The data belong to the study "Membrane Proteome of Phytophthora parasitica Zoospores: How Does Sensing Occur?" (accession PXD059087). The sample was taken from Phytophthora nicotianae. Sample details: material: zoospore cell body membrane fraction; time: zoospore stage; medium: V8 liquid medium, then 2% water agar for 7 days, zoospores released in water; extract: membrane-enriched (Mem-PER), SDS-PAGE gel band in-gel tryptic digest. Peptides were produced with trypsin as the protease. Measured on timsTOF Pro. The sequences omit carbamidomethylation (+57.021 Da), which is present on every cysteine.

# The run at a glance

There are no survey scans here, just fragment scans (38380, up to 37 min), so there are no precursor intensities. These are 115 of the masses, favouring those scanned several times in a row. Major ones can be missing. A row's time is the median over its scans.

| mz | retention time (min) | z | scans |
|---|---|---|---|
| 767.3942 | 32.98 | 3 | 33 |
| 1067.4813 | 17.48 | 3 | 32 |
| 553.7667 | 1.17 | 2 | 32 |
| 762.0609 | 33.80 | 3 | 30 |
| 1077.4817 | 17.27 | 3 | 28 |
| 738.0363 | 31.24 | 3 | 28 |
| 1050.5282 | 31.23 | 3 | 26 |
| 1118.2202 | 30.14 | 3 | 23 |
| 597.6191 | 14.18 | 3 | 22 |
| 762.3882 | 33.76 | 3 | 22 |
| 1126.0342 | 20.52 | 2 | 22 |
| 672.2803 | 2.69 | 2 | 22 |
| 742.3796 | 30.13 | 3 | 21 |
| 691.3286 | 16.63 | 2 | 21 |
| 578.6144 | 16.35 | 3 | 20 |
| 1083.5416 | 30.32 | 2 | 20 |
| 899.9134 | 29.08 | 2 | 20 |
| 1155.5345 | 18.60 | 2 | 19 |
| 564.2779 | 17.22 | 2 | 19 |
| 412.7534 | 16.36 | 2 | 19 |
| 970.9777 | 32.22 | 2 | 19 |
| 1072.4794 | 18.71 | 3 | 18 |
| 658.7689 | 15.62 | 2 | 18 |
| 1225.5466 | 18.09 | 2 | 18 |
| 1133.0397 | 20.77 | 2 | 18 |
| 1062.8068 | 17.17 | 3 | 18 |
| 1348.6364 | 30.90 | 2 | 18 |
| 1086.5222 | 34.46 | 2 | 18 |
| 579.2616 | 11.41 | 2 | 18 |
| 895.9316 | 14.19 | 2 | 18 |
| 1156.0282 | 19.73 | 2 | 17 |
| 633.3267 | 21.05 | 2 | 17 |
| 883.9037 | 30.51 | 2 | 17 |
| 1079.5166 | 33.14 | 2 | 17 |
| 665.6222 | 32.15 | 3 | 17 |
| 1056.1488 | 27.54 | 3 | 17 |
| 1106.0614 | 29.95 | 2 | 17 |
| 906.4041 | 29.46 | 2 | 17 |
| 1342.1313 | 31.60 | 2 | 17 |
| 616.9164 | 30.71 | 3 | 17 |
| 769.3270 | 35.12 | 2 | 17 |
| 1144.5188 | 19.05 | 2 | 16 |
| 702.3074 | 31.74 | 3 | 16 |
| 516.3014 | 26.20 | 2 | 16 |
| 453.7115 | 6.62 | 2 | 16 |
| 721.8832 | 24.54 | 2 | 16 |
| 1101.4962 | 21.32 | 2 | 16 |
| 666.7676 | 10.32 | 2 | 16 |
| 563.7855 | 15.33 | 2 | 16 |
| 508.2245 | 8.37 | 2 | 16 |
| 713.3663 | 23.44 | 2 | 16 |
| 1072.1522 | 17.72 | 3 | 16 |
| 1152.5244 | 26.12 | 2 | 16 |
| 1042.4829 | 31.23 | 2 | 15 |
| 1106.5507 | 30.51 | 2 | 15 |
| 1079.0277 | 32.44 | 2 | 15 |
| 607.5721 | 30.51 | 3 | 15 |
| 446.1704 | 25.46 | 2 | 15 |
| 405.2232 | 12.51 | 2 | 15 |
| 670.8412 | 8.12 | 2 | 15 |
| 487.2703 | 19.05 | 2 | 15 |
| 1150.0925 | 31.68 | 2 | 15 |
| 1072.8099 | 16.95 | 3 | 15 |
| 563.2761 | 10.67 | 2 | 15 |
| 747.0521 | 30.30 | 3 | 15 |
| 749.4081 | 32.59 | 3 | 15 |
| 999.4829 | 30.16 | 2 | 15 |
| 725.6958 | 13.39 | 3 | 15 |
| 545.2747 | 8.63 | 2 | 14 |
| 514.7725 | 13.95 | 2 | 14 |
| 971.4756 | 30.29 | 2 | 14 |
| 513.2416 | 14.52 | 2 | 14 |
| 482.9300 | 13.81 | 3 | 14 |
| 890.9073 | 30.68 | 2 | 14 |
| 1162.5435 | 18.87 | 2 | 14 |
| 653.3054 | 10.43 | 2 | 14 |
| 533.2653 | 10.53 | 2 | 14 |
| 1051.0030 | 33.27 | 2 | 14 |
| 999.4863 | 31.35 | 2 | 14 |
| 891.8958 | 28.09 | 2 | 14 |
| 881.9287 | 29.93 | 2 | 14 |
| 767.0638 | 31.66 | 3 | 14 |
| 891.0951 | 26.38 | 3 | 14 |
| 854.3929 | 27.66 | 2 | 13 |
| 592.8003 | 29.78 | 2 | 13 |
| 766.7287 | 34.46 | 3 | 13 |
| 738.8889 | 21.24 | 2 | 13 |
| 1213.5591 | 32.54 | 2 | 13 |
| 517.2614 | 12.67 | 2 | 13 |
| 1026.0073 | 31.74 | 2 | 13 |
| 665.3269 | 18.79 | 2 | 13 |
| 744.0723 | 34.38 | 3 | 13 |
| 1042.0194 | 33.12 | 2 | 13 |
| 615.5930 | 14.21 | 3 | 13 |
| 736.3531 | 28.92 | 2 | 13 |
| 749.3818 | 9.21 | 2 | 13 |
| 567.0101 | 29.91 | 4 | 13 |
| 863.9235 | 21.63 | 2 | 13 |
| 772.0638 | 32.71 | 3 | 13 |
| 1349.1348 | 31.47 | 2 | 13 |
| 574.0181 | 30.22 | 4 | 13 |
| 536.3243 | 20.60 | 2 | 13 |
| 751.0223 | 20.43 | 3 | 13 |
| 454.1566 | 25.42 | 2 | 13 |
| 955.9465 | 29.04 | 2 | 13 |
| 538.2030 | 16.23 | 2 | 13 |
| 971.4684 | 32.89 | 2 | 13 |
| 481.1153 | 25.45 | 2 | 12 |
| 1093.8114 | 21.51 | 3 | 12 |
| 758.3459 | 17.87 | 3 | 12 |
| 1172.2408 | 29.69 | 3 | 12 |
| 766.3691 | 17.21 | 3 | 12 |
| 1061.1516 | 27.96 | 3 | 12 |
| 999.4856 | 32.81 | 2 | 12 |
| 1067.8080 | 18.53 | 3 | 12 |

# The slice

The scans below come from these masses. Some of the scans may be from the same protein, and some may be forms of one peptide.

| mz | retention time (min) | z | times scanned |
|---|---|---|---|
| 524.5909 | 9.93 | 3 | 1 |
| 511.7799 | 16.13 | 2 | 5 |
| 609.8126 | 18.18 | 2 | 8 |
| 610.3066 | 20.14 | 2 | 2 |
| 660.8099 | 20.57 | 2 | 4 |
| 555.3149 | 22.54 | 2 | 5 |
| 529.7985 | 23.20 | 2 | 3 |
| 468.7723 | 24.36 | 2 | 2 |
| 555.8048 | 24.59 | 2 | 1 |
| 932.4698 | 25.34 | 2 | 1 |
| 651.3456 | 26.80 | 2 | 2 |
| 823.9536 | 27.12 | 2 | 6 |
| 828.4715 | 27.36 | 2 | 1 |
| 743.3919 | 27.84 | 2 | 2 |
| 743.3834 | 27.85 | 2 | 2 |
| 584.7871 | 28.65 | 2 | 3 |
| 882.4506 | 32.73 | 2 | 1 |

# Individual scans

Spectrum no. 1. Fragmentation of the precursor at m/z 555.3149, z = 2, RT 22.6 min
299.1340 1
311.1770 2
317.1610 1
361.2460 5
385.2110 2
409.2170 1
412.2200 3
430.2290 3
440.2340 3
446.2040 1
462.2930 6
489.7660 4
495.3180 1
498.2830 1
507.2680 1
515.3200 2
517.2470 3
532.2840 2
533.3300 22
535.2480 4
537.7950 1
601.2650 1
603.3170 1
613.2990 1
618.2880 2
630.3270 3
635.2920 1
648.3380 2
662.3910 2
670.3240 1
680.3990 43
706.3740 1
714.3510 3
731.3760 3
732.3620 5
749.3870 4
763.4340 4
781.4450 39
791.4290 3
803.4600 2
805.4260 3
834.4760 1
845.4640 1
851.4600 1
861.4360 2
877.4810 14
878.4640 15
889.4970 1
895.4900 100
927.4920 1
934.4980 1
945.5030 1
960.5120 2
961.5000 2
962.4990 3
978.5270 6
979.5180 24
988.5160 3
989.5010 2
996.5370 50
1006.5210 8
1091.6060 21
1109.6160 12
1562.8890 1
Peaks accounted for: 361.2460 is y3 +LTK; 462.2930 is y4 +T; 533.3300 is y5 +A; 680.3990 is y6 +F; 781.4450 is y7 +T; 895.4900 is y8 +N; 996.5370 is y9 +T; 430.2290 is b4; 648.3380 is b6 +FA; 749.3870 is b7 +T; 515.3200 is y5-H2O; 662.3910 is y6-H2O; 763.4340 is y7-H2O; 877.4810 is y8-H2O; 878.4640 is y8-NH3; 978.5270 is y9-H2O; 979.5180 is y9-NH3; 489.7660 is y9-H2O++; 412.2200 is b4-H2O; 630.3270 is b6-H2O; 731.3760 is b7-H2O; 732.3620 is b7-NH3; 945.5030 is b9-H2O; 1109.6160 is precursor
Top candidate: LTNTFATLTK
Match confidence: 0.99
From: Tenascin-N (AM587_10006503, A0A0W8DZG7)

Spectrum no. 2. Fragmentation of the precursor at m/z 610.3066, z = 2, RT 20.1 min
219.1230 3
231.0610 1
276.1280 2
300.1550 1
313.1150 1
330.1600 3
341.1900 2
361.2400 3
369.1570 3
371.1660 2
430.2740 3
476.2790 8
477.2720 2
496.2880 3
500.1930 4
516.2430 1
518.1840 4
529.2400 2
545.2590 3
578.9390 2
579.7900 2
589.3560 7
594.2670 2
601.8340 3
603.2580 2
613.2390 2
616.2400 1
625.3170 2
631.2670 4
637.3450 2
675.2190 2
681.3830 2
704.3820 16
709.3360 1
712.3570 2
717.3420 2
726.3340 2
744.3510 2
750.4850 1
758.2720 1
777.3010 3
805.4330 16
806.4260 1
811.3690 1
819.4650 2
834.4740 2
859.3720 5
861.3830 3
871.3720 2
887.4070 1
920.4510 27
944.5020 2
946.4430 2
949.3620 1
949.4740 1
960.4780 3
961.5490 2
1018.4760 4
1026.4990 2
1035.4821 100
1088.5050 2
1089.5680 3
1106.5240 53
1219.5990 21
Peaks accounted for: 361.2400 is y3 +TLK; 476.2790 is y4 +N[Deamidated]; 589.3560 is y5 +I; 704.3820 is y6 +D; 805.4330 is y7 +T; 920.4510 is y8 +D; 1035.4821 is y9 +D; 1106.5240 is y10 +A; 300.1550 is b3 +IAD; 631.2670 is b6 +DTD; 744.3510 is b7 +I; 859.3720 is b8 +N[Deamidated]; 1018.4760 is y9-NH3; 1088.5050 is y10-H2O; 545.2590 is y10-NH3++; 613.2390 is b6-H2O; 726.3340 is b7-H2O; 1219.5990 is precursor; 231.0610 is DD internal
Top candidate: IADDTDIN[Deamidated]TLK
Match confidence: 0.99
From: Tenascin-N (AM587_10006503, A0A0W8DZG7)

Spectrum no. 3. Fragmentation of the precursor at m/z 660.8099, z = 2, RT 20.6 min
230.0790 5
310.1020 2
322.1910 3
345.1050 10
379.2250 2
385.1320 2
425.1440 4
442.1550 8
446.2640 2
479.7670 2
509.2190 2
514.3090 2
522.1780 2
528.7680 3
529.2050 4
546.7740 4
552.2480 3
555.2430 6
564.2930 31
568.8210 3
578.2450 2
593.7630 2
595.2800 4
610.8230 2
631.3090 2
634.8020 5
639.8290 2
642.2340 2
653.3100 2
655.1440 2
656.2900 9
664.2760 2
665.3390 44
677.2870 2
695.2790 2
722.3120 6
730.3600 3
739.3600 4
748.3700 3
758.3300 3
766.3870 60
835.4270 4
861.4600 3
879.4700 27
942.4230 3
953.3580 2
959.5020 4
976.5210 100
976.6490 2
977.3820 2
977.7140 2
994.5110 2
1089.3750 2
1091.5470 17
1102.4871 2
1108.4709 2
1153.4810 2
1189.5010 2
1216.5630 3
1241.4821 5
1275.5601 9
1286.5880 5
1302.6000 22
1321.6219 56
Peaks accounted for: 322.1910 is y2 +FR; 564.2930 is y5 +GQG; 665.3390 is y6 +T; 766.3870 is y7 +T; 879.4700 is y8 +L; 976.5210 is y9 +P; 1091.5470 is y10 +D; 230.0790 is b2 +ND; 345.1050 is b3 +D; 442.1550 is b4 +P; 555.2430 is b5 +L; 656.2900 is b6 +T; 942.4230 is b9 +TGQ; 748.3700 is y7-H2O; 861.4600 is y8-H2O; 959.5020 is y9-NH3; 479.7670 is y9-H2O++; 595.2800 is y11-NH3++
Top candidate: NDDPLTTGQGFR
Match confidence: 0.99
From: Tenascin-N (AM587_10006503, A0A0W8DZG7)

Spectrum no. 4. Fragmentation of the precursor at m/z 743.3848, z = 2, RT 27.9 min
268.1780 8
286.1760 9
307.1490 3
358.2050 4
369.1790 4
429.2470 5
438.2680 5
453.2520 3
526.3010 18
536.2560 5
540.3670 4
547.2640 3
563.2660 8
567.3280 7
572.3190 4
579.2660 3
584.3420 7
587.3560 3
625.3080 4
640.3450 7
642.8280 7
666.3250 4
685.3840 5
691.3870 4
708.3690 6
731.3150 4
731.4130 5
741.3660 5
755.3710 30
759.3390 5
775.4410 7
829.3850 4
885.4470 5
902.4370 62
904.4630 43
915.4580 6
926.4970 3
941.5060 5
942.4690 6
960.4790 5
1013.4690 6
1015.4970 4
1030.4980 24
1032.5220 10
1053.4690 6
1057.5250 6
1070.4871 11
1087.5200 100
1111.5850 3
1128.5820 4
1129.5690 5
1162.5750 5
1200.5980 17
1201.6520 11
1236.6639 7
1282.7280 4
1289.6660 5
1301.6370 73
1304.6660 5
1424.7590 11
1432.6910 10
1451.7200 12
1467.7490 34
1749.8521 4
Peaks accounted for: 358.2050 is y3 +NPK; 429.2470 is y4 +A; 526.3010 is y5 +P; 640.3450 is y6 +N; 755.3710 is y7 +D; 902.4370 is y8 +F; 1030.4980 is y9 +Q; 1087.5200 is y10 +G; 1200.5980 is y11 +L; 1301.6370 is y12 +T; 286.1760 is b3 +ALT; 584.3420 is b6 +LGQ; 731.4130 is b7 +F; 960.4790 is b9 +DN; 1057.5250 is b10 +P; 1128.5820 is b11 +A; 369.1790 is y7-H2O++; 1013.4690 is y9-NH3; 1070.4871 is y10-NH3; 438.2680 is b5-H2O; 942.4690 is b9-H2O
Top candidate: ALTLGQFDNPANPK
Match confidence: 0.99
From: cysteine synthase (AM587_10000281, A0A0W8C8V7)

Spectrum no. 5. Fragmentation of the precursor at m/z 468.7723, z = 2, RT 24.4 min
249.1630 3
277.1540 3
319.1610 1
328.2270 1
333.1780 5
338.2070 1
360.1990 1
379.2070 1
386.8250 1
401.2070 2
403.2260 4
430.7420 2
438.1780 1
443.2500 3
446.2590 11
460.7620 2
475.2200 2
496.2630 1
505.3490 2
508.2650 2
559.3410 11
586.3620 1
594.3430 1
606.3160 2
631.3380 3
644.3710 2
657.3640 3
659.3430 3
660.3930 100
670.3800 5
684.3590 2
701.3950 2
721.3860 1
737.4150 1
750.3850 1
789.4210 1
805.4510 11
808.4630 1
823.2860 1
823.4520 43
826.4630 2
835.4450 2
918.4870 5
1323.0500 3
Peaks accounted for: 333.1780 is y3 +DAK; 446.2590 is y4 +I; 559.3410 is y5 +L; 660.3930 is y6 +T; 823.4520 is y7 +Y; 277.1540 is b2 +LY; 805.4510 is y7-H2O; 403.2260 is y7-H2O++; 586.3620 is b5-H2O; 701.3950 is b6-H2O; 249.1630 is a2; 443.2500 is TLID internal
Top candidate: LYTLIDAK
Match confidence: 0.99
From: Tenascin-N (AM587_10006503, A0A0W8DZG7)

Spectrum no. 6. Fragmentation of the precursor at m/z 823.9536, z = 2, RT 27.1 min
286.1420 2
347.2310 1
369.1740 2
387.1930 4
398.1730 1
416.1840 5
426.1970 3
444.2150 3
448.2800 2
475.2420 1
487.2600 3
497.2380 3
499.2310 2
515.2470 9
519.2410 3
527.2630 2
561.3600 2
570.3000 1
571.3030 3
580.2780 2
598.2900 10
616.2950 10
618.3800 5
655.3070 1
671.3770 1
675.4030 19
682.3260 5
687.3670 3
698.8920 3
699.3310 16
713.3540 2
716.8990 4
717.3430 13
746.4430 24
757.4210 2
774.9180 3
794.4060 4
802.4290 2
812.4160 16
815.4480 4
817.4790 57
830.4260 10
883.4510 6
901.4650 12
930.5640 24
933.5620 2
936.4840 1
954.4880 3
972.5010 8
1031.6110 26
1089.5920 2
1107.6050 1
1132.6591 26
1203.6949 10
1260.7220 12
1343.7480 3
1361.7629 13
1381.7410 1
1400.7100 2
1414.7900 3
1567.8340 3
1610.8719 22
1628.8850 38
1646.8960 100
Peaks accounted for: 347.2310 is y3 +VTK; 448.2800 is y4 +T; 561.3600 is y5 +L; 618.3800 is y6 +G; 675.4030 is y7 +G; 746.4430 is y8 +A; 817.4790 is y9 +A; 930.5640 is y10 +I; 1031.6110 is y11 +T; 1132.6591 is y12 +T; 1203.6949 is y13 +A; 1260.7220 is y14 +G; 1361.7629 is y15 +T; 716.8990 is y16++ +A; 286.1420 is b3 +VDA; 387.1930 is b4 +T; 444.2150 is b5 +G; 515.2470 is b6 +A; 616.2950 is b7 +T; 717.3430 is b8 +T; 830.4260 is b9 +I; 901.4650 is b10 +A; 972.5010 is b11 +A; 1343.7480 is y15-H2O; 1414.7900 is y16-H2O; 369.1740 is b4-H2O; 426.1970 is b5-H2O; 497.2380 is b6-H2O; 598.2900 is b7-H2O; 699.3310 is b8-H2O; 812.4160 is b9-H2O; 883.4510 is b10-H2O; 954.4880 is b11-H2O; 1381.7410 is b16-H2O; 802.4290 is a9; 815.4480 is precursor-NH3++; 1646.8960 is precursor
Top candidate: VDATGATTIAAGGLTVTK
Match confidence: 0.99
From: Tenascin-N (AM587_10006503, A0A0W8DZG7)

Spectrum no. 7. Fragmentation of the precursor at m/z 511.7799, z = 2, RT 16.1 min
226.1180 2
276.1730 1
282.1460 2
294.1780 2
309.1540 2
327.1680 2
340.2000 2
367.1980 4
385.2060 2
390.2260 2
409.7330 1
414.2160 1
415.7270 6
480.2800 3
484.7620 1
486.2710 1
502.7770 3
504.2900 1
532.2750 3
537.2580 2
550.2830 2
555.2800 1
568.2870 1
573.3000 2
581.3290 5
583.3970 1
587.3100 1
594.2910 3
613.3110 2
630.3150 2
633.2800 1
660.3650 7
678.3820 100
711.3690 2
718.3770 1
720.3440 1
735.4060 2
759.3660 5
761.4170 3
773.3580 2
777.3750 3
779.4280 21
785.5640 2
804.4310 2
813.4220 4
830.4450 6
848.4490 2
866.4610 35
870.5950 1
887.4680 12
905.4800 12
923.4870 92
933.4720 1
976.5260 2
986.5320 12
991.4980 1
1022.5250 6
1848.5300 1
Peaks accounted for: 294.1780 is y2 +FK; 480.2800 is y4 +SV; 581.3290 is y5 +T; 678.3820 is y6 +P; 779.4280 is y7 +T; 390.2260 is y7++; 866.4610 is y8 +S; 923.4870 is y9 +G; 630.3150 is b7; 276.1730 is y2-H2O; 660.3650 is y6-H2O; 761.4170 is y7-H2O; 848.4490 is y8-H2O; 905.4800 is y9-H2O; 226.1180 is b3-H2O; 327.1680 is b4-H2O; 711.3690 is b8-H2O; 502.7770 is precursor-H2O++; 385.2060 is PTSV internal; 532.2750 is PTSVF internal
Top candidate: VGSTPTSVFK
Match confidence: 0.99
From: Tenascin-N (AM587_10006503, A0A0W8DZG7)

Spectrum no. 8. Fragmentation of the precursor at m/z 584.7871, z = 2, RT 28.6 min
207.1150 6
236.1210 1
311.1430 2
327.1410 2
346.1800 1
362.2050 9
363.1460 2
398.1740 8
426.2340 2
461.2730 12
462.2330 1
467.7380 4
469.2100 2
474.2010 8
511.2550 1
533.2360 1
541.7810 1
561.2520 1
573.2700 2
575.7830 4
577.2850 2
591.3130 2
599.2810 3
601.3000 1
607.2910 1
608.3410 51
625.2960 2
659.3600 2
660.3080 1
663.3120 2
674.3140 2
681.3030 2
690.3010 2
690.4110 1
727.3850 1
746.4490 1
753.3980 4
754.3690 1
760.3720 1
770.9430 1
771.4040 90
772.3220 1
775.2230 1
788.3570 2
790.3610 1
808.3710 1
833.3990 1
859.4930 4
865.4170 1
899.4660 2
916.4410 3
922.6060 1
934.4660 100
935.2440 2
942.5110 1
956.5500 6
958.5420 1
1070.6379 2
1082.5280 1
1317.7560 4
Peaks accounted for: 362.2050 is y3 +TNK; 461.2730 is y4 +V; 608.3410 is y5 +F; 771.4040 is y6 +Y; 934.4660 is y7 +Y; 467.7380 is y7++; 398.1740 is b3 +SFY; 591.3130 is y5-NH3; 753.3980 is y6-H2O; 207.1150 is a2; 575.7830 is precursor-H2O++; 462.2330 is FVTN internal; 474.2010 is FYY internal; 511.2550 is YFVT internal; 573.2700 is YYFV internal
Top candidate: SFYYFVTNK
Match confidence: 0.99
From: 1,3-beta-glucan synthase (L914_12095, W2N3C9)

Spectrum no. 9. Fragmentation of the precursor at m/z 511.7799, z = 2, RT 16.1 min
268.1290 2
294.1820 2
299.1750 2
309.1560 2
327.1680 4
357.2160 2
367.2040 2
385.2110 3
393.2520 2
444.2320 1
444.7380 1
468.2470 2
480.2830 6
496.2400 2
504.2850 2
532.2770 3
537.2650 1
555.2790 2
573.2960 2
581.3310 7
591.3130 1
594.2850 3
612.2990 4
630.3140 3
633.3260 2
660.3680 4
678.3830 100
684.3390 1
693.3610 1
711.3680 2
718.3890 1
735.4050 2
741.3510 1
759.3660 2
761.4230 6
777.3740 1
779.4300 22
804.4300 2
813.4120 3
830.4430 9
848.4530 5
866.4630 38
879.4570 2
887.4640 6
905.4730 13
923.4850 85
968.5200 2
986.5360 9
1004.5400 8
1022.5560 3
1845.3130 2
The same precursor as scan 7 and at about the same time. Recurring here: scan 7's b7, y2, y4, y5, y6, y7, y8 and y9.
Peaks accounted for: 294.1820 is y2 +FK; 393.2520 is y3 +V; 480.2830 is y4 +S; 581.3310 is y5 +T; 678.3830 is y6 +P; 779.4300 is y7 +T; 866.4630 is y8 +S; 923.4850 is y9 +G; 630.3140 is b7; 660.3680 is y6-H2O; 761.4230 is y7-H2O; 848.4530 is y8-H2O; 905.4730 is y9-H2O; 327.1680 is b4-H2O; 612.2990 is b7-H2O; 711.3680 is b8-H2O; 1022.5560 is precursor; 385.2110 is PTSV internal; 532.2770 is PTSVF internal
Top candidate: VGSTPTSVFK
Match confidence: 0.99
From: Tenascin-N (AM587_10006503, A0A0W8DZG7)

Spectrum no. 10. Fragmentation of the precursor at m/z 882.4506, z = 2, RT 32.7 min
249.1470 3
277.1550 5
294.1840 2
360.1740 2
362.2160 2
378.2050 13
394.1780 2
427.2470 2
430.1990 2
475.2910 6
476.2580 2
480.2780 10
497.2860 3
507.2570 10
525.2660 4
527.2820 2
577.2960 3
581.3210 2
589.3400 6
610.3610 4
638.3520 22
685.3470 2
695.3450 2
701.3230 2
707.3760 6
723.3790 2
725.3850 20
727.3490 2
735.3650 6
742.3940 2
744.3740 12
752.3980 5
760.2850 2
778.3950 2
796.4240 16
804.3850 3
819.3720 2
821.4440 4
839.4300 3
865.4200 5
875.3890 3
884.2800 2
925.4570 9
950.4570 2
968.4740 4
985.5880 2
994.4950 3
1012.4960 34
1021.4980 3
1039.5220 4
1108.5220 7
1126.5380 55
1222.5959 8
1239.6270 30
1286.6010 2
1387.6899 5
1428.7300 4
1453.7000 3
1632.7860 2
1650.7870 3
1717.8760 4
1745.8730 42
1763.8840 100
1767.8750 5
Peaks accounted for: 294.1840 is y2 +FK; 480.2780 is y4 +SV; 581.3210 is y5 +T; 725.3850 is y7 +SG; 796.4240 is y8 +A; 925.4570 is y9 +E; 1012.4960 is y10 +S; 1239.6270 is y12 +IN; 744.3740 is y14++ +TF; 1650.7870 is y15 +Y; 277.1550 is b2 +LY; 378.2050 is b3 +T; 525.2660 is b4 +F; 638.3520 is b5 +I; 752.3980 is b6 +N; 839.4300 is b7 +S; 968.4740 is b8 +E; 1039.5220 is b9 +A; 1126.5380 is b10 +S; 707.3760 is y7-H2O; 778.3950 is y8-H2O; 994.4950 is y10-H2O; 1222.5959 is y12-NH3; 685.3470 is y13-NH3++; 1632.7860 is y15-H2O; 507.2570 is b4-H2O; 735.3650 is b6-NH3; 950.4570 is b8-H2O; 1021.4980 is b9-H2O; 1108.5220 is b10-H2O; 1453.7000 is b14-NH3; 610.3610 is a5; 1763.8840 is precursor
Top candidate: LYTFINSEASGTSVFK
Match confidence: 0.99
From: Tenascin-N (AM587_10006503, A0A0W8DZG7)

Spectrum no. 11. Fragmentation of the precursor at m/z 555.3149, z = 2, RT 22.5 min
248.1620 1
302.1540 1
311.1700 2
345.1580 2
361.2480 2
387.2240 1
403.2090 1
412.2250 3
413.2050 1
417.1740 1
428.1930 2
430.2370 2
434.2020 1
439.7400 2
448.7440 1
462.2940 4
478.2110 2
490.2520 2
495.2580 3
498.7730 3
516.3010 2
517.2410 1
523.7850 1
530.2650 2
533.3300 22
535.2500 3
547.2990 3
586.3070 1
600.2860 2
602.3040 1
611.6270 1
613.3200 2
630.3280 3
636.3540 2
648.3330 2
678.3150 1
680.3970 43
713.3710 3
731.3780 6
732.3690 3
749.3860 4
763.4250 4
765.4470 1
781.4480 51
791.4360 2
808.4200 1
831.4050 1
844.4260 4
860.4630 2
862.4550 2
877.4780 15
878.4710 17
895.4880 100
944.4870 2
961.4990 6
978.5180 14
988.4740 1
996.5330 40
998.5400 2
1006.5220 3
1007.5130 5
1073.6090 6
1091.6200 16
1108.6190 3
Same precursor as scan 1 and at about the same time. Recurring here: scan 1's b7, y3, y4, y5, y6, y7, y8 and y9.
Peaks accounted for: 248.1620 is y2 +TK; 361.2480 is y3 +L; 462.2940 is y4 +T; 533.3300 is y5 +A; 680.3970 is y6 +F; 781.4480 is y7 +T; 895.4880 is y8 +N; 996.5330 is y9 +T; 498.7730 is y9++; 430.2370 is b4; 648.3330 is b6 +FA; 749.3860 is b7 +T; 862.4550 is b8 +L; 516.3010 is y5-NH3; 763.4250 is y7-H2O; 877.4780 is y8-H2O; 878.4710 is y8-NH3; 439.7400 is y8-NH3++; 978.5180 is y9-H2O; 490.2520 is y9-NH3++; 311.1700 is b3-H2O; 412.2250 is b4-H2O; 413.2050 is b4-NH3; 630.3280 is b6-H2O; 731.3780 is b7-H2O; 732.3690 is b7-NH3; 387.2240 is ATLT internal; 434.2020 is NTFA internal
Top candidate: LTNTFATLTK
Match confidence: 0.99
From: Tenascin-N (AM587_10006503, A0A0W8DZG7)

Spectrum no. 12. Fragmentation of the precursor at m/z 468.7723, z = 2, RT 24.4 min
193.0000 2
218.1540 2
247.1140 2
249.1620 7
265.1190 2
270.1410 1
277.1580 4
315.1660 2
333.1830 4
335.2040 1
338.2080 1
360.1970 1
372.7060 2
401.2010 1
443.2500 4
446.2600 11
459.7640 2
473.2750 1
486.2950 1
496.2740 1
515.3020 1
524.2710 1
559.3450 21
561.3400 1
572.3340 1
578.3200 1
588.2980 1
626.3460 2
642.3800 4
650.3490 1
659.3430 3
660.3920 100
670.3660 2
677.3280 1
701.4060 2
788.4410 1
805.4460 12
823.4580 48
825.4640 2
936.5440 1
The same precursor as scan 5 and at about the same time. Shared peaks include scan 5's b2, y3, y4, y5, y6 and y7.
Peaks accounted for: 218.1540 is y2 +AK; 333.1830 is y3 +D; 446.2600 is y4 +I; 559.3450 is y5 +L; 660.3920 is y6 +T; 823.4580 is y7 +Y; 277.1580 is b2 +LY; 315.1660 is y3-H2O; 642.3800 is y6-H2O; 805.4460 is y7-H2O; 360.1970 is b3-H2O; 473.2750 is b4-H2O; 249.1620 is a2; 459.7640 is precursor-H2O++; 936.5440 is precursor; 265.1190 is YT internal; 443.2500 is TLID internal
Top candidate: LYTLIDAK
Match confidence: 0.99
From: Tenascin-N (AM587_10006503, A0A0W8DZG7)

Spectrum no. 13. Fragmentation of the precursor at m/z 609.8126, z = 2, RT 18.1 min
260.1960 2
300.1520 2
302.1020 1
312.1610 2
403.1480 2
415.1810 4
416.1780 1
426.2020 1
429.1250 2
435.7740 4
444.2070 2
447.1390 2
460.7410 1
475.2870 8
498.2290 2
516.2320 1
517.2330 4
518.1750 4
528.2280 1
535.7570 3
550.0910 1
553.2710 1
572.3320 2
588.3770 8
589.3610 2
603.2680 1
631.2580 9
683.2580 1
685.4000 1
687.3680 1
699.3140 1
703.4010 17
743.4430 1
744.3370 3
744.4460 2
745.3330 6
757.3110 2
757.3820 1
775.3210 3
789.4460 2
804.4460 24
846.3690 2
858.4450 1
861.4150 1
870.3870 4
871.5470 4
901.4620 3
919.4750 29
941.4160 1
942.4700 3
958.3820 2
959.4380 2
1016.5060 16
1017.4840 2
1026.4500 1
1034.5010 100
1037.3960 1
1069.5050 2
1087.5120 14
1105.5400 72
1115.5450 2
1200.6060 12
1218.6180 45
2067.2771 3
Compared with scan 2, the neutral mass is about 0.99 Da lighter. Recurring here: that scan's b3, b6 and b7. Moved by the same mass: that scan's y4 to 475.2870, y5 to 588.3770, y6 to 703.4010, y7 to 804.4460, y8 to 919.4750.
Peaks accounted for: 260.1960 is y2 +LK; 475.2870 is y4 +NT; 588.3770 is y5 +I; 703.4010 is y6 +D; 804.4460 is y7 +T; 919.4750 is y8 +D; 1034.5010 is y9 +D; 1105.5400 is y10 +A; 553.2710 is y10++; 300.1520 is b3 +IAD; 415.1810 is b4 +D; 516.2320 is b5 +T; 631.2580 is b6 +D; 744.3370 is b7 +I; 959.4380 is b9 +NT; 685.4000 is y6-H2O; 901.4620 is y8-H2O; 1016.5060 is y9-H2O; 1017.4840 is y9-NH3; 1087.5120 is y10-H2O; 498.2290 is b5-H2O; 941.4160 is b9-H2O; 1218.6180 is precursor; 403.1480 is ADDT internal; 444.2070 is TDIN internal; 447.1390 is DDTD internal
Top candidate: IADDTDINTLK
Match confidence: 0.99
From: Tenascin-N (AM587_10006503, A0A0W8DZG7)

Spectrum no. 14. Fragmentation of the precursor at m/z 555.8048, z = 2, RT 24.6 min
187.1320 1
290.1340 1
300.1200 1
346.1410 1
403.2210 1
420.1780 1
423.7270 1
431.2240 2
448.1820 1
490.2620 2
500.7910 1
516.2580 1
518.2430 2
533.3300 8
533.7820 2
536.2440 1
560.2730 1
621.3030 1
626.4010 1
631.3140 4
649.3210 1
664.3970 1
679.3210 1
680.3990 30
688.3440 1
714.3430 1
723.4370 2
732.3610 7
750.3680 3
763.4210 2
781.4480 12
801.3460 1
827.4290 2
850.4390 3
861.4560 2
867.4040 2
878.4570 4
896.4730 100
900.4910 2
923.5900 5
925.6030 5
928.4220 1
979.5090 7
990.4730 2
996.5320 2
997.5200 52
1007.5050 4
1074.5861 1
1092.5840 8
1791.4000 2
Compared with scan 1, this peptide measures about 0.98 Da heavier. The peaks in common include scan 1's y5, y6 and y7. Moved by the same mass: that scan's b6 to 649.3210, b7 to 750.3680, y8 to 896.4730, y9 to 997.5200.
Peaks accounted for: 533.3300 is y5; 680.3990 is y6 +F; 781.4480 is y7 +T; 896.4730 is y8 +N[Deamidated]; 997.5200 is y9 +T; 649.3210 is b6; 750.3680 is b7 +T; 878.4570 is y8-H2O; 979.5090 is y9-H2O; 490.2620 is y9-H2O++; 560.2730 is b5-H2O; 631.3140 is b6-H2O; 732.3610 is b7-H2O
Top candidate: LTN[Deamidated]TFATLTK
Match confidence: 0.99
From: Tenascin-N (AM587_10006503, A0A0W8DZG7)

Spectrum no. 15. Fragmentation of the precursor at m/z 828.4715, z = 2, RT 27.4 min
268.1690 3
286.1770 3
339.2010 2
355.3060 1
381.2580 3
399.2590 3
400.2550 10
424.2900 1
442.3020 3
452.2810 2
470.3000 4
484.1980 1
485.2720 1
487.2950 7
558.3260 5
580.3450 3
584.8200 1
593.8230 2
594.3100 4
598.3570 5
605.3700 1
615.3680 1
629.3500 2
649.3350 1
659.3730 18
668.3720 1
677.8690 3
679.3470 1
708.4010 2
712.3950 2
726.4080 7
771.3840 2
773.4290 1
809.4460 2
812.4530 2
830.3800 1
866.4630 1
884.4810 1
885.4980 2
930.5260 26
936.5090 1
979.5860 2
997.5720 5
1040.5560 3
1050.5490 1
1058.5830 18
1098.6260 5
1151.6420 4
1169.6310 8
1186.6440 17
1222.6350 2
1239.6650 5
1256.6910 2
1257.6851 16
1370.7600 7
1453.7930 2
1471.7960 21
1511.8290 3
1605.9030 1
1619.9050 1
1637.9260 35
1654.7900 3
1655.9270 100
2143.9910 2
Peaks accounted for: 400.2550 is y4; 487.2950 is y5 +S; 558.3260 is y6 +A; 659.3730 is y7 +T; 930.5260 is y10 +TGL; 1058.5830 is y11 +Q; 1186.6440 is y12 +Q; 593.8230 is y12++; 1257.6851 is y13 +A; 629.3500 is y13++; 1370.7600 is y14 +I; 1471.7960 is y15 +T; 286.1770 is b3 +ALT; 399.2590 is b4 +I; 470.3000 is b5 +A; 598.3570 is b6 +Q; 726.4080 is b7 +Q; 884.4810 is b9 +TG; 997.5720 is b10 +L; 1098.6260 is b11 +T; 1169.6310 is b12 +A; 1256.6910 is b13 +S; 812.4530 is y9-NH3; 1040.5560 is y11-H2O; 584.8200 is y12-H2O++; 1453.7930 is y15-H2O; 268.1690 is b3-H2O; 452.2810 is b5-H2O; 580.3450 is b6-H2O; 708.4010 is b7-H2O; 809.4460 is b8-H2O; 866.4630 is b9-H2O; 1151.6420 is b12-H2O; 1239.6650 is b13-NH3; 442.3020 is a5; 1655.9270 is precursor
Top candidate: ALTIAQQTGLTASPVGK
Match confidence: 0.99
From: Protein kinase domain-containing protein (AM587_10000589, A0A0W8DW68)

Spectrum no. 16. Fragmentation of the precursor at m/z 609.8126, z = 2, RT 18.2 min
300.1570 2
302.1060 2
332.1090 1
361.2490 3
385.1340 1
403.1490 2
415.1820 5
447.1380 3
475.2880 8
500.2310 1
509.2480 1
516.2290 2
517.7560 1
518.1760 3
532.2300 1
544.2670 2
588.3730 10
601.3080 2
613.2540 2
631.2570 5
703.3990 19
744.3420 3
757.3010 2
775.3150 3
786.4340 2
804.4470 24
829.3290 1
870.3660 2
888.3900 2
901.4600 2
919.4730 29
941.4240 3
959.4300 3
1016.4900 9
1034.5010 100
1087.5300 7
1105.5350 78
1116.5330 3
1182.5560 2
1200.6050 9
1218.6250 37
The same precursor as scan 13 and at about the same time. The peaks in common include scan 13's b9, y4, y5, y6, y7, y8, y9 and y10.
Peaks accounted for: 361.2490 is y3 +TLK; 475.2880 is y4 +N; 588.3730 is y5 +I; 703.3990 is y6 +D; 804.4470 is y7 +T; 919.4730 is y8 +D; 1034.5010 is y9 +D; 517.7560 is y9++; 1105.5350 is y10 +A; 300.1570 is b3 +IAD; 415.1820 is b4 +D; 516.2290 is b5 +T; 631.2570 is b6 +D; 744.3420 is b7 +I; 959.4300 is b9 +NT; 786.4340 is y7-H2O; 901.4600 is y8-H2O; 1016.4900 is y9-H2O; 1087.5300 is y10-H2O; 544.2670 is y10-H2O++; 613.2540 is b6-H2O; 941.4240 is b9-H2O; 601.3080 is precursor-NH3++; 1218.6250 is precursor; 332.1090 is DDT internal; 403.1490 is ADDT internal; 447.1380 is DDTD internal
Top candidate: IADDTDINTLK
Match confidence: 0.99
From: Tenascin-N (AM587_10006503, A0A0W8DZG7)

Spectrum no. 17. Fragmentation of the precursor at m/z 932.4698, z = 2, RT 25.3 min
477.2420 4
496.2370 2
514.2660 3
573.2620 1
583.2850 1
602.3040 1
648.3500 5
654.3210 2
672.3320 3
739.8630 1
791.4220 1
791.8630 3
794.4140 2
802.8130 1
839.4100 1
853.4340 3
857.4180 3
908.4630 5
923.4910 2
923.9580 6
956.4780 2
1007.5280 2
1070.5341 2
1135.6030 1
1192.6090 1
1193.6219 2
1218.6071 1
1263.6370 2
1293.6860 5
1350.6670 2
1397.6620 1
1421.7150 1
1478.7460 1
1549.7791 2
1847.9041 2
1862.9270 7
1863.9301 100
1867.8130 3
Peaks accounted for: 477.2420 is y5; 794.4140 is y8 +FGI; 908.4630 is y9 +N; 1007.5280 is y10 +V; 1135.6030 is y11 +Q; 1192.6090 is y12 +G; 1263.6370 is y13 +A; 1350.6670 is y14 +S; 1421.7150 is y15 +A; 1478.7460 is y16 +G; 739.8630 is y16++; 1549.7791 is y17 +A; 853.4340 is y19++ +GV; 514.2660 is b7; 672.3320 is b9 +SA; 857.4180 is b11 +GQ; 956.4780 is b12 +V; 1070.5341 is b13 +N; 583.2850 is b8-H2O; 654.3210 is b9-H2O; 839.4100 is b11-H2O; 923.9580 is precursor-NH3++; 1863.9301 is precursor; 1193.6219 is y12 13C
Top candidate: SAGVAGASAGQVNFGISGASR
Match confidence: 0.99
From: 1,3-beta-glucan synthase (L914_12095, W2N3C9)

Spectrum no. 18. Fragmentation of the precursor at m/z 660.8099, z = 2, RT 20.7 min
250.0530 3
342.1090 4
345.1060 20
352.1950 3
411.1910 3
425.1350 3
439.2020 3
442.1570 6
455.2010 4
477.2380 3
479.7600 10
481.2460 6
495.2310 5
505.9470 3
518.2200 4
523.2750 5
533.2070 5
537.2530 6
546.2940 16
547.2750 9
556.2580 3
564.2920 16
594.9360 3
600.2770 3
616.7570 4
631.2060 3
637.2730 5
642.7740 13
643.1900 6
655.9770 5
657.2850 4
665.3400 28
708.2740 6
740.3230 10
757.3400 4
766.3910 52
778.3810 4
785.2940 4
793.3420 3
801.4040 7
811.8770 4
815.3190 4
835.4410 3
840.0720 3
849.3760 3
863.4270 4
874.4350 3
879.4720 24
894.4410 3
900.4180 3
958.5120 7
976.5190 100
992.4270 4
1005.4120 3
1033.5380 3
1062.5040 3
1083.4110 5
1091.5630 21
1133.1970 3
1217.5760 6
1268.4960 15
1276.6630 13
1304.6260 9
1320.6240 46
Same precursor as scan 3 and at about the same time. Shared peaks include that scan's b3, b4, y5, y6, y7, y8, y9 and y10.
Peaks accounted for: 564.2920 is y5; 665.3400 is y6 +T; 766.3910 is y7 +T; 879.4720 is y8 +L; 976.5190 is y9 +P; 1091.5630 is y10 +D; 345.1060 is b3 +NDD; 442.1570 is b4 +P; 757.3400 is b7 +LTT; 958.5120 is y9-H2O; 479.7600 is y9-H2O++; 425.1350 is b4-NH3; 1320.6240 is precursor
Top candidate: NDDPLTTGQGFR
Match confidence: 0.99
From: Tenascin-N (AM587_10006503, A0A0W8DZG7)

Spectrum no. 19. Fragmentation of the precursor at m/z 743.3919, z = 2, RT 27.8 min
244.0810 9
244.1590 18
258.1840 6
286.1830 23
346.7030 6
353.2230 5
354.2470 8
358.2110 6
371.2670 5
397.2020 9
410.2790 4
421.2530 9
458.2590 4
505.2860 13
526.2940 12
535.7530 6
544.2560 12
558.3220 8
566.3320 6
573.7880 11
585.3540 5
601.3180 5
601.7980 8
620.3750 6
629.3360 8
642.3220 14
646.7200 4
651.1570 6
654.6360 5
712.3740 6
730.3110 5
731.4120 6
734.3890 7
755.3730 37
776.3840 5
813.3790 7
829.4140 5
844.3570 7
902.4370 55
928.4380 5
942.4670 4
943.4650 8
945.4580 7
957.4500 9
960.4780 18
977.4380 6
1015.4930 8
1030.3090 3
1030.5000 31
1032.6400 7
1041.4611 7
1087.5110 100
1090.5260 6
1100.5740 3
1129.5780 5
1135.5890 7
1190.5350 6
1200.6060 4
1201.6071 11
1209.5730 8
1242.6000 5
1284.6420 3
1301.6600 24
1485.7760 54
The same precursor as scan 4 and at about the same time. The peaks in common include that scan's y3, y5, y7, y8, y9, y10, y11 and y12.
Peaks accounted for: 358.2110 is y3 +NPK; 526.2940 is y5 +PA; 755.3730 is y7 +DN; 902.4370 is y8 +F; 1030.5000 is y9 +Q; 1087.5110 is y10 +G; 544.2560 is y10++; 1200.6060 is y11 +L; 1301.6600 is y12 +T; 731.4120 is b7; 960.4780 is b9 +DN; 1242.6000 is b12 +PAN; 535.7530 is y10-NH3++; 1284.6420 is y12-NH3; 642.3220 is y12-H2O++; 566.3320 is b6-H2O; 829.4140 is b8-NH3; 942.4670 is b9-H2O; 943.4650 is b9-NH3; 258.1840 is a3; 734.3890 is precursor-H2O++; 1485.7760 is precursor
Top candidate: ALTLGQFDNPANPK
Match confidence: 0.99
From: cysteine synthase (AM587_10000281, A0A0W8C8V7)

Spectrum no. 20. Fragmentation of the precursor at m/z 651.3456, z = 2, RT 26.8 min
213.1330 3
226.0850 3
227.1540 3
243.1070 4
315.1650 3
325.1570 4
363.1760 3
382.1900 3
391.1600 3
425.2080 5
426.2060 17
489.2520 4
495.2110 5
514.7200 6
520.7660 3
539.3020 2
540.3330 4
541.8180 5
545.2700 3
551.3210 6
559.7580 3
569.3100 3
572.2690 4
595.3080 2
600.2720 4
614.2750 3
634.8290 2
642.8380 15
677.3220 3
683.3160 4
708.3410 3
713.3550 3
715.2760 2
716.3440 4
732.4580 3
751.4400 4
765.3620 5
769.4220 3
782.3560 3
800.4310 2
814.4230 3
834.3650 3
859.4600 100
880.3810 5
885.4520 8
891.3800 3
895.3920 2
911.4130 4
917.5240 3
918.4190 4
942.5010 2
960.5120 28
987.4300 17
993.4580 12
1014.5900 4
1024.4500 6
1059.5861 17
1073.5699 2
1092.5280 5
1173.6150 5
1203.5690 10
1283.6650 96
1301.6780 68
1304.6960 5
Peaks accounted for: 859.4600 is y7; 960.5120 is y8 +T; 1059.5861 is y9 +V; 1173.6150 is y10 +N; 243.1070 is b2 +QN; 942.5010 is y8-H2O; 226.0850 is b2-NH3; 325.1570 is b3-NH3; 425.2080 is b4-H2O; 426.2060 is b4-NH3; 782.3560 is b7-H2O; 642.8380 is precursor-NH3++; 1301.6780 is precursor; 315.1650 is NVT internal; 600.2720 is PEMEL internal; 713.3550 is PEMELI internal
Top candidate: QNVTPEMELIK
Match confidence: 0.80
From: 1,3-beta-glucan synthase (L914_12095, W2N3C9), if the peptide is right

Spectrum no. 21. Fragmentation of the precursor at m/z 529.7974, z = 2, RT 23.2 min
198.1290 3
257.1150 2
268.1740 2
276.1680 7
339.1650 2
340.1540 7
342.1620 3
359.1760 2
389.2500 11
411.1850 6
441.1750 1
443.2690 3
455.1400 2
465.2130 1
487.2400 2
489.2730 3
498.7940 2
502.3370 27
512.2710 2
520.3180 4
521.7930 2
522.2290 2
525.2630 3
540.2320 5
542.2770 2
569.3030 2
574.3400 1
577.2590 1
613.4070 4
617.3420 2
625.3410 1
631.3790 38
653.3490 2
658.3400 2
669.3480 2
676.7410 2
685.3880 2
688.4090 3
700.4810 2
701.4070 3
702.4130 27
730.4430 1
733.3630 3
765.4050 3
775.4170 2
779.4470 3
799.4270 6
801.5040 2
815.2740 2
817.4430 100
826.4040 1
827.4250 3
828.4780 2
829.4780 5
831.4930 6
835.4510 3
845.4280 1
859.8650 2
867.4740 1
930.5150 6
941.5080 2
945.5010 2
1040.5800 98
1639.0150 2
Peaks accounted for: 276.1680 is y2 +TR; 389.2500 is y3 +L; 502.3370 is y4 +I; 631.3790 is y5 +E; 702.4130 is y6 +A; 817.4430 is y7 +D; 930.5150 is y8 +I; 685.3880 is y6-NH3; 799.4270 is y7-H2O; 339.1650 is b3-H2O; 340.1540 is b3-NH3; 411.1850 is b4-NH3; 540.2320 is b5-NH3; 765.4050 is b7-H2O
Top candidate: QIDAEILTR
Match confidence: 0.99
From: Protein kinase domain-containing protein (AM587_10000589, A0A0W8DW68)

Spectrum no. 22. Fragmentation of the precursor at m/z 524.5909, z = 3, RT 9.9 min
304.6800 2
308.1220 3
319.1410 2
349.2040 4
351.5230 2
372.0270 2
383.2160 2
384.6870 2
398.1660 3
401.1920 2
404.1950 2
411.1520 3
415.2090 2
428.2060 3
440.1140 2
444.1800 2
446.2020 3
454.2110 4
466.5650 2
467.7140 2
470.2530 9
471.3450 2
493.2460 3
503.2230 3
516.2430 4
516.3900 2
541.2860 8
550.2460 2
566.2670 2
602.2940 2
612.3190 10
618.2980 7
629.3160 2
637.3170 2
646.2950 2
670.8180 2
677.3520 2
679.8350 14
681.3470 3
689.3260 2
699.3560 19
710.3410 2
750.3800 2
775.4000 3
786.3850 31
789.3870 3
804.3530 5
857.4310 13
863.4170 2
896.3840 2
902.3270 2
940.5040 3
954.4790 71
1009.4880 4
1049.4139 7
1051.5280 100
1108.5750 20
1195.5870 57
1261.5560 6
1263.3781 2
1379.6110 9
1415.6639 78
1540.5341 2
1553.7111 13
Peaks accounted for: 383.2160 is y3 +HAR; 470.2530 is y4 +S; 541.2860 is y5 +A; 612.3190 is y6 +A; 699.3560 is y7 +S; 857.4310 is y9 +AS; 954.4790 is y10 +P; 1051.5280 is y11 +P; 1195.5870 is y13 +SG; 679.8350 is y14++ +Y; 1415.6639 is y15 +G; 618.2980 is b7; 786.3850 is b9 +PA; 681.3470 is y7-H2O; 384.6870 is y8-H2O++; 670.8180 is y14-H2O++; 446.2020 is b5-H2O; 503.2230 is b6-H2O; 1379.6110 is b16-H2O
Top candidate: GVGYSGPPASSAASHAR
Match confidence: 0.99
From: 1,3-beta-glucan synthase (L914_12095, W2N3C9)

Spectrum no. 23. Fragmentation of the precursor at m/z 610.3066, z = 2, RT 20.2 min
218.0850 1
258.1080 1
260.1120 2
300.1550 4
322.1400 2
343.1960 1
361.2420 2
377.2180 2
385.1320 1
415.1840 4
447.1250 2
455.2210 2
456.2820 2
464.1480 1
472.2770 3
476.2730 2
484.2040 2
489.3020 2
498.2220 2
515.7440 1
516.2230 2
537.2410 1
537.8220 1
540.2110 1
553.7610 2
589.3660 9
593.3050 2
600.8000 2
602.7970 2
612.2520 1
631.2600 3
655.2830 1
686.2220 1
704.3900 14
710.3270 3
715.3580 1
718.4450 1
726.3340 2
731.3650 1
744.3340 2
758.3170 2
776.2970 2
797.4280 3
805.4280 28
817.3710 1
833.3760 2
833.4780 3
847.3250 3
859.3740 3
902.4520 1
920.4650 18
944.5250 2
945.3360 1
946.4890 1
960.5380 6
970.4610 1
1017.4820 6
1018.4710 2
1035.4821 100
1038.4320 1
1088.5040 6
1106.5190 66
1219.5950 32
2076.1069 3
Same precursor as scan 2 and at about the same time. The peaks in common include that scan's y3, y4, y5, y6, y7, y8, y9 and y10.
Peaks accounted for: 361.2420 is y3 +TLK; 476.2730 is y4 +N[Deamidated]; 589.3660 is y5 +I; 704.3900 is y6 +D; 805.4280 is y7 +T; 920.4650 is y8 +D; 1035.4821 is y9 +D; 1106.5190 is y10 +A; 553.7610 is y10++; 300.1550 is b3 +IAD; 415.1840 is b4 +D; 516.2230 is b5 +T; 631.2600 is b6 +D; 744.3340 is b7 +I; 859.3740 is b8 +N[Deamidated]; 902.4520 is y8-H2O; 1017.4820 is y9-H2O; 1018.4710 is y9-NH3; 1088.5040 is y10-H2O; 498.2220 is b5-H2O; 726.3340 is b7-H2O
Top candidate: IADDTDIN[Deamidated]TLK
Match confidence: 0.99
From: Tenascin-N (AM587_10006503, A0A0W8DZG7)

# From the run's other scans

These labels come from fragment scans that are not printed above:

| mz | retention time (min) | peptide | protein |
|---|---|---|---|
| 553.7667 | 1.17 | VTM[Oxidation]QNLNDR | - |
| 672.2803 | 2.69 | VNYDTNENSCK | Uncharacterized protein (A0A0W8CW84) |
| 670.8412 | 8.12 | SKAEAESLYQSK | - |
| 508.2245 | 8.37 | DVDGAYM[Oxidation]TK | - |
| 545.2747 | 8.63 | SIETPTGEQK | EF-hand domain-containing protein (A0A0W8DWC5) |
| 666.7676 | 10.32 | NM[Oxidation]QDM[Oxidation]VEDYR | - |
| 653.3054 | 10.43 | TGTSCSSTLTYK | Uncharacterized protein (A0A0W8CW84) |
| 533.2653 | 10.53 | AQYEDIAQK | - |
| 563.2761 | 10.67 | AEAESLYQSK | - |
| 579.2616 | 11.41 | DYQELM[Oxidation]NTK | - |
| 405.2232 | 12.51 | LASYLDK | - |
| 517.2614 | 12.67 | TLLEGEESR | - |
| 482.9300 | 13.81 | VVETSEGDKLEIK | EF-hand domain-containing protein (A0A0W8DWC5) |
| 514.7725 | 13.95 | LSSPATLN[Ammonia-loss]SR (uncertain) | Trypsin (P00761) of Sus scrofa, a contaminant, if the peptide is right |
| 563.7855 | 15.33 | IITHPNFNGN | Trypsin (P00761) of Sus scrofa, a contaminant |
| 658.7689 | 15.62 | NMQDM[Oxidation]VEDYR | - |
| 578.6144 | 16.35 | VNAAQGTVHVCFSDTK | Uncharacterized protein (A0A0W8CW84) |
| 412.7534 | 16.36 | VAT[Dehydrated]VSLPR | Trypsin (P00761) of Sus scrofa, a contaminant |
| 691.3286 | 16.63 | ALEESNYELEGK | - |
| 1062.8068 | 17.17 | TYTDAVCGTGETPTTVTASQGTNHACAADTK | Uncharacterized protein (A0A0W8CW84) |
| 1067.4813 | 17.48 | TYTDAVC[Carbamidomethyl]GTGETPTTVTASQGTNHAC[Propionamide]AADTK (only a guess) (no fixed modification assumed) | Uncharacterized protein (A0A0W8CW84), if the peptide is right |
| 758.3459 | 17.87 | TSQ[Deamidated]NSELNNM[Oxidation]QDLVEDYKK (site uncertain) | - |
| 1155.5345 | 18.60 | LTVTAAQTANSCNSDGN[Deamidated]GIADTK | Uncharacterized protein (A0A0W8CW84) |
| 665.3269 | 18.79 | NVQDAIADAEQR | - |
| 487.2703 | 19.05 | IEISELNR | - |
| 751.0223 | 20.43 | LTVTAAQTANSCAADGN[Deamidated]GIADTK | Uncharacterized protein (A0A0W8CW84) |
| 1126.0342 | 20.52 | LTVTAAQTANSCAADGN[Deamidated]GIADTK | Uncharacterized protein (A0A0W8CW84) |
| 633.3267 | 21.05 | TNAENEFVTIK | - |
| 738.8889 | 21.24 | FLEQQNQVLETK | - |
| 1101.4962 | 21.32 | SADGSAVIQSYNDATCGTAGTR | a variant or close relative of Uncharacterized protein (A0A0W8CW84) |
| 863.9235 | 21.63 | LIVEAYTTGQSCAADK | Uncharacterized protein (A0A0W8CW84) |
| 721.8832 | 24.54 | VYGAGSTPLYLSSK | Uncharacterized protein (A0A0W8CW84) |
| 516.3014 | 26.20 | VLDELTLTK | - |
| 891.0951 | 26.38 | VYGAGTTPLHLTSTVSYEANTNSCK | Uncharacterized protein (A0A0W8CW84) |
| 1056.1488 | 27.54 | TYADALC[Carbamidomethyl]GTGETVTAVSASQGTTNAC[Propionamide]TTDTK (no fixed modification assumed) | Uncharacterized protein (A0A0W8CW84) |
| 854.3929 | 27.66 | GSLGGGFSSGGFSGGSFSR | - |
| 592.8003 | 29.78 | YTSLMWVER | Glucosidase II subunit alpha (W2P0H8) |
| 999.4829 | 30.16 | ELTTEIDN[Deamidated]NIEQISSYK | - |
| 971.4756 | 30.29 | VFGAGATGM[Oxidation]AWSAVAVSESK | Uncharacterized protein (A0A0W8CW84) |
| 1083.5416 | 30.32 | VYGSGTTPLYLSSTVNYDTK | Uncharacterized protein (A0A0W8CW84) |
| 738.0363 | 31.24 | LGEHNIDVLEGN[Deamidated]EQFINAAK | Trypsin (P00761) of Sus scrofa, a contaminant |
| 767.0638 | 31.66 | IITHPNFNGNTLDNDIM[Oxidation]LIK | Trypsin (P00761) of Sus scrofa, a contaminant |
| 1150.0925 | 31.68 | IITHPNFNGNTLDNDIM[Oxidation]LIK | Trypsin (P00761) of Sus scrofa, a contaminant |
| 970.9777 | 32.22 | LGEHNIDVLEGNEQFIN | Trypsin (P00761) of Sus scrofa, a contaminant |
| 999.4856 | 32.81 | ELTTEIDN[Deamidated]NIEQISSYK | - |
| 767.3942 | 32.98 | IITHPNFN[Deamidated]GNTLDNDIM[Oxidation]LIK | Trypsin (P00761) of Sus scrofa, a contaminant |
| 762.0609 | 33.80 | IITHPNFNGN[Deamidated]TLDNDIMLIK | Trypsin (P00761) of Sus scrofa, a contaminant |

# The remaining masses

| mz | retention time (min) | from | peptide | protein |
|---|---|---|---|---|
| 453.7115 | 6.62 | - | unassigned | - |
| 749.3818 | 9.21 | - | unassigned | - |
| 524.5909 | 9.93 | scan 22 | GVGYSGPPASSAASHAR | 1,3-beta-glucan synthase (W2N3C9) |
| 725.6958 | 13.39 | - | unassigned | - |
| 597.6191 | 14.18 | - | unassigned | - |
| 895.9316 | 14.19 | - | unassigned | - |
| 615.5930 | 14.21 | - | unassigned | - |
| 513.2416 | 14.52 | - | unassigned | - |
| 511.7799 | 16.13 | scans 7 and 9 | VGSTPTSVFK | Tenascin-N (A0A0W8DZG7) |
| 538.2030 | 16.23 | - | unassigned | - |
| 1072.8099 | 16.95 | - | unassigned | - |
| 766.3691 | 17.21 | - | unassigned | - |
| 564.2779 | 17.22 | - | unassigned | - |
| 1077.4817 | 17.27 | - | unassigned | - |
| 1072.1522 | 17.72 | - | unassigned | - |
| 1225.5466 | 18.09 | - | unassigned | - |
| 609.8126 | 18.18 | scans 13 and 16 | IADDTDINTLK | Tenascin-N (A0A0W8DZG7) |
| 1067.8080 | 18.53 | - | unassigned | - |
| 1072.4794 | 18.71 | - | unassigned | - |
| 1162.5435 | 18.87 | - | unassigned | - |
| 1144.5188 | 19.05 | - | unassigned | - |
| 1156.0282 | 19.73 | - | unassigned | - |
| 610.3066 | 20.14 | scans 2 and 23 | IADDTDIN[Deamidated]TLK | Tenascin-N (A0A0W8DZG7) |
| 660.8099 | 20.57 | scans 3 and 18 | NDDPLTTGQGFR | Tenascin-N (A0A0W8DZG7) |
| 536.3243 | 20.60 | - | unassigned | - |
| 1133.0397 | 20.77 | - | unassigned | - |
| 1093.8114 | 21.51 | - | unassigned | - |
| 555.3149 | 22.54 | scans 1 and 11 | LTNTFATLTK | Tenascin-N (A0A0W8DZG7) |
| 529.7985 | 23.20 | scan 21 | QIDAEILTR | Protein kinase domain-containing protein (A0A0W8DW68) |
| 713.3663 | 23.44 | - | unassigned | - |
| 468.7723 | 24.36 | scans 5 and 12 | LYTLIDAK | Tenascin-N (A0A0W8DZG7) |
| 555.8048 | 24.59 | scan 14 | LTN[Deamidated]TFATLTK | Tenascin-N (A0A0W8DZG7) |
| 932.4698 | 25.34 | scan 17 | SAGVAGASAGQVNFGISGASR | 1,3-beta-glucan synthase (W2N3C9) |
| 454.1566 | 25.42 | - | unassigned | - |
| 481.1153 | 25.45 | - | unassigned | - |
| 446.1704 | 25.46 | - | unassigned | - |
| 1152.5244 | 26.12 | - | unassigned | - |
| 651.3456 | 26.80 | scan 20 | QNVTPEMELIK (uncertain) | 1,3-beta-glucan synthase (W2N3C9), if the peptide is right |
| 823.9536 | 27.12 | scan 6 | VDATGATTIAAGGLTVTK | Tenascin-N (A0A0W8DZG7) |
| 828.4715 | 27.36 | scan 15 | ALTIAQQTGLTASPVGK | Protein kinase domain-containing protein (A0A0W8DW68) |
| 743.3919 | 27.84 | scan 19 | ALTLGQFDNPANPK | cysteine synthase (A0A0W8C8V7) |
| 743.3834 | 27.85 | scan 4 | ALTLGQFDNPANPK | cysteine synthase (A0A0W8C8V7) |
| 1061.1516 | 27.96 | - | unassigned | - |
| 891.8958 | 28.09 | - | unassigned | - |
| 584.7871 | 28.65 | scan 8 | SFYYFVTNK | 1,3-beta-glucan synthase (W2N3C9) |
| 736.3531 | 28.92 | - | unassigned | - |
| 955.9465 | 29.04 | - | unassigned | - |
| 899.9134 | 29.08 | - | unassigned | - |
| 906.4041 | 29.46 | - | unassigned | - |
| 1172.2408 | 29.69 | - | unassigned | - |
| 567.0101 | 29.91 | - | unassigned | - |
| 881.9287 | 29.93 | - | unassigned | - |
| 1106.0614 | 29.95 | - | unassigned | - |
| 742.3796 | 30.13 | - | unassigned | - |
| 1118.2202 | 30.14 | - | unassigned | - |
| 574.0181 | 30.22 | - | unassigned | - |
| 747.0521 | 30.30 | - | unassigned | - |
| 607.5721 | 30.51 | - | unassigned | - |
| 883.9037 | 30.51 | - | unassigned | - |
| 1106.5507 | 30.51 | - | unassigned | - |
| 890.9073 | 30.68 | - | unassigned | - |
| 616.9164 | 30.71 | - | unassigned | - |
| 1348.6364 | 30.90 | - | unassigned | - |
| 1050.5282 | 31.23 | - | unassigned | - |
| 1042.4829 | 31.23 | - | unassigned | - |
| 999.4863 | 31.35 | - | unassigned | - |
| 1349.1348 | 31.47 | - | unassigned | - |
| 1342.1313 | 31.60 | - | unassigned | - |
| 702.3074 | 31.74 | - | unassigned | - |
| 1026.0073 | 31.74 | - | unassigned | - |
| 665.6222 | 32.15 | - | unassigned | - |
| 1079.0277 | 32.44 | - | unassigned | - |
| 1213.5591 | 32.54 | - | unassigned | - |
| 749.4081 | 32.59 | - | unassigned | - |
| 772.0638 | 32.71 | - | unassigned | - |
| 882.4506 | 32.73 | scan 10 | LYTFINSEASGTSVFK | Tenascin-N (A0A0W8DZG7) |
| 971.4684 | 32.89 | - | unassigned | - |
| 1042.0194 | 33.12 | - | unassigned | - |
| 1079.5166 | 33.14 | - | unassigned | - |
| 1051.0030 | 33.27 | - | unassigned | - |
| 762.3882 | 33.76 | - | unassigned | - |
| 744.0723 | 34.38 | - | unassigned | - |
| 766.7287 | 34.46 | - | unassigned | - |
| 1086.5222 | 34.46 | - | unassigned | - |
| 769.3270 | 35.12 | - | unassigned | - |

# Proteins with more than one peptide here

- Scans 1, 2, 3, 5, 6, 7, 9, 10, 11, 12, 13, 14, 16, 18 and 23: 7 peptides of Tenascin-N (AM587_10006503, A0A0W8DZG7). These scans cover residues 171-182, 798-805, 868-883, 1061-1081 and 1101-1128 of its 1497 residues.
- Scans 8, 17 and 22: 3 peptides of 1,3-beta-glucan synthase (L914_12095, W2N3C9). These scans cover residues 1819-1827 and 2271-2308 of its 2447 residues. Scan 20 may belong here too.
- Scans 15 and 21: 2 peptides of Protein kinase domain-containing protein (AM587_10000589, A0A0W8DW68). These scans cover residues 82-98 and 175-183 of its 229 residues.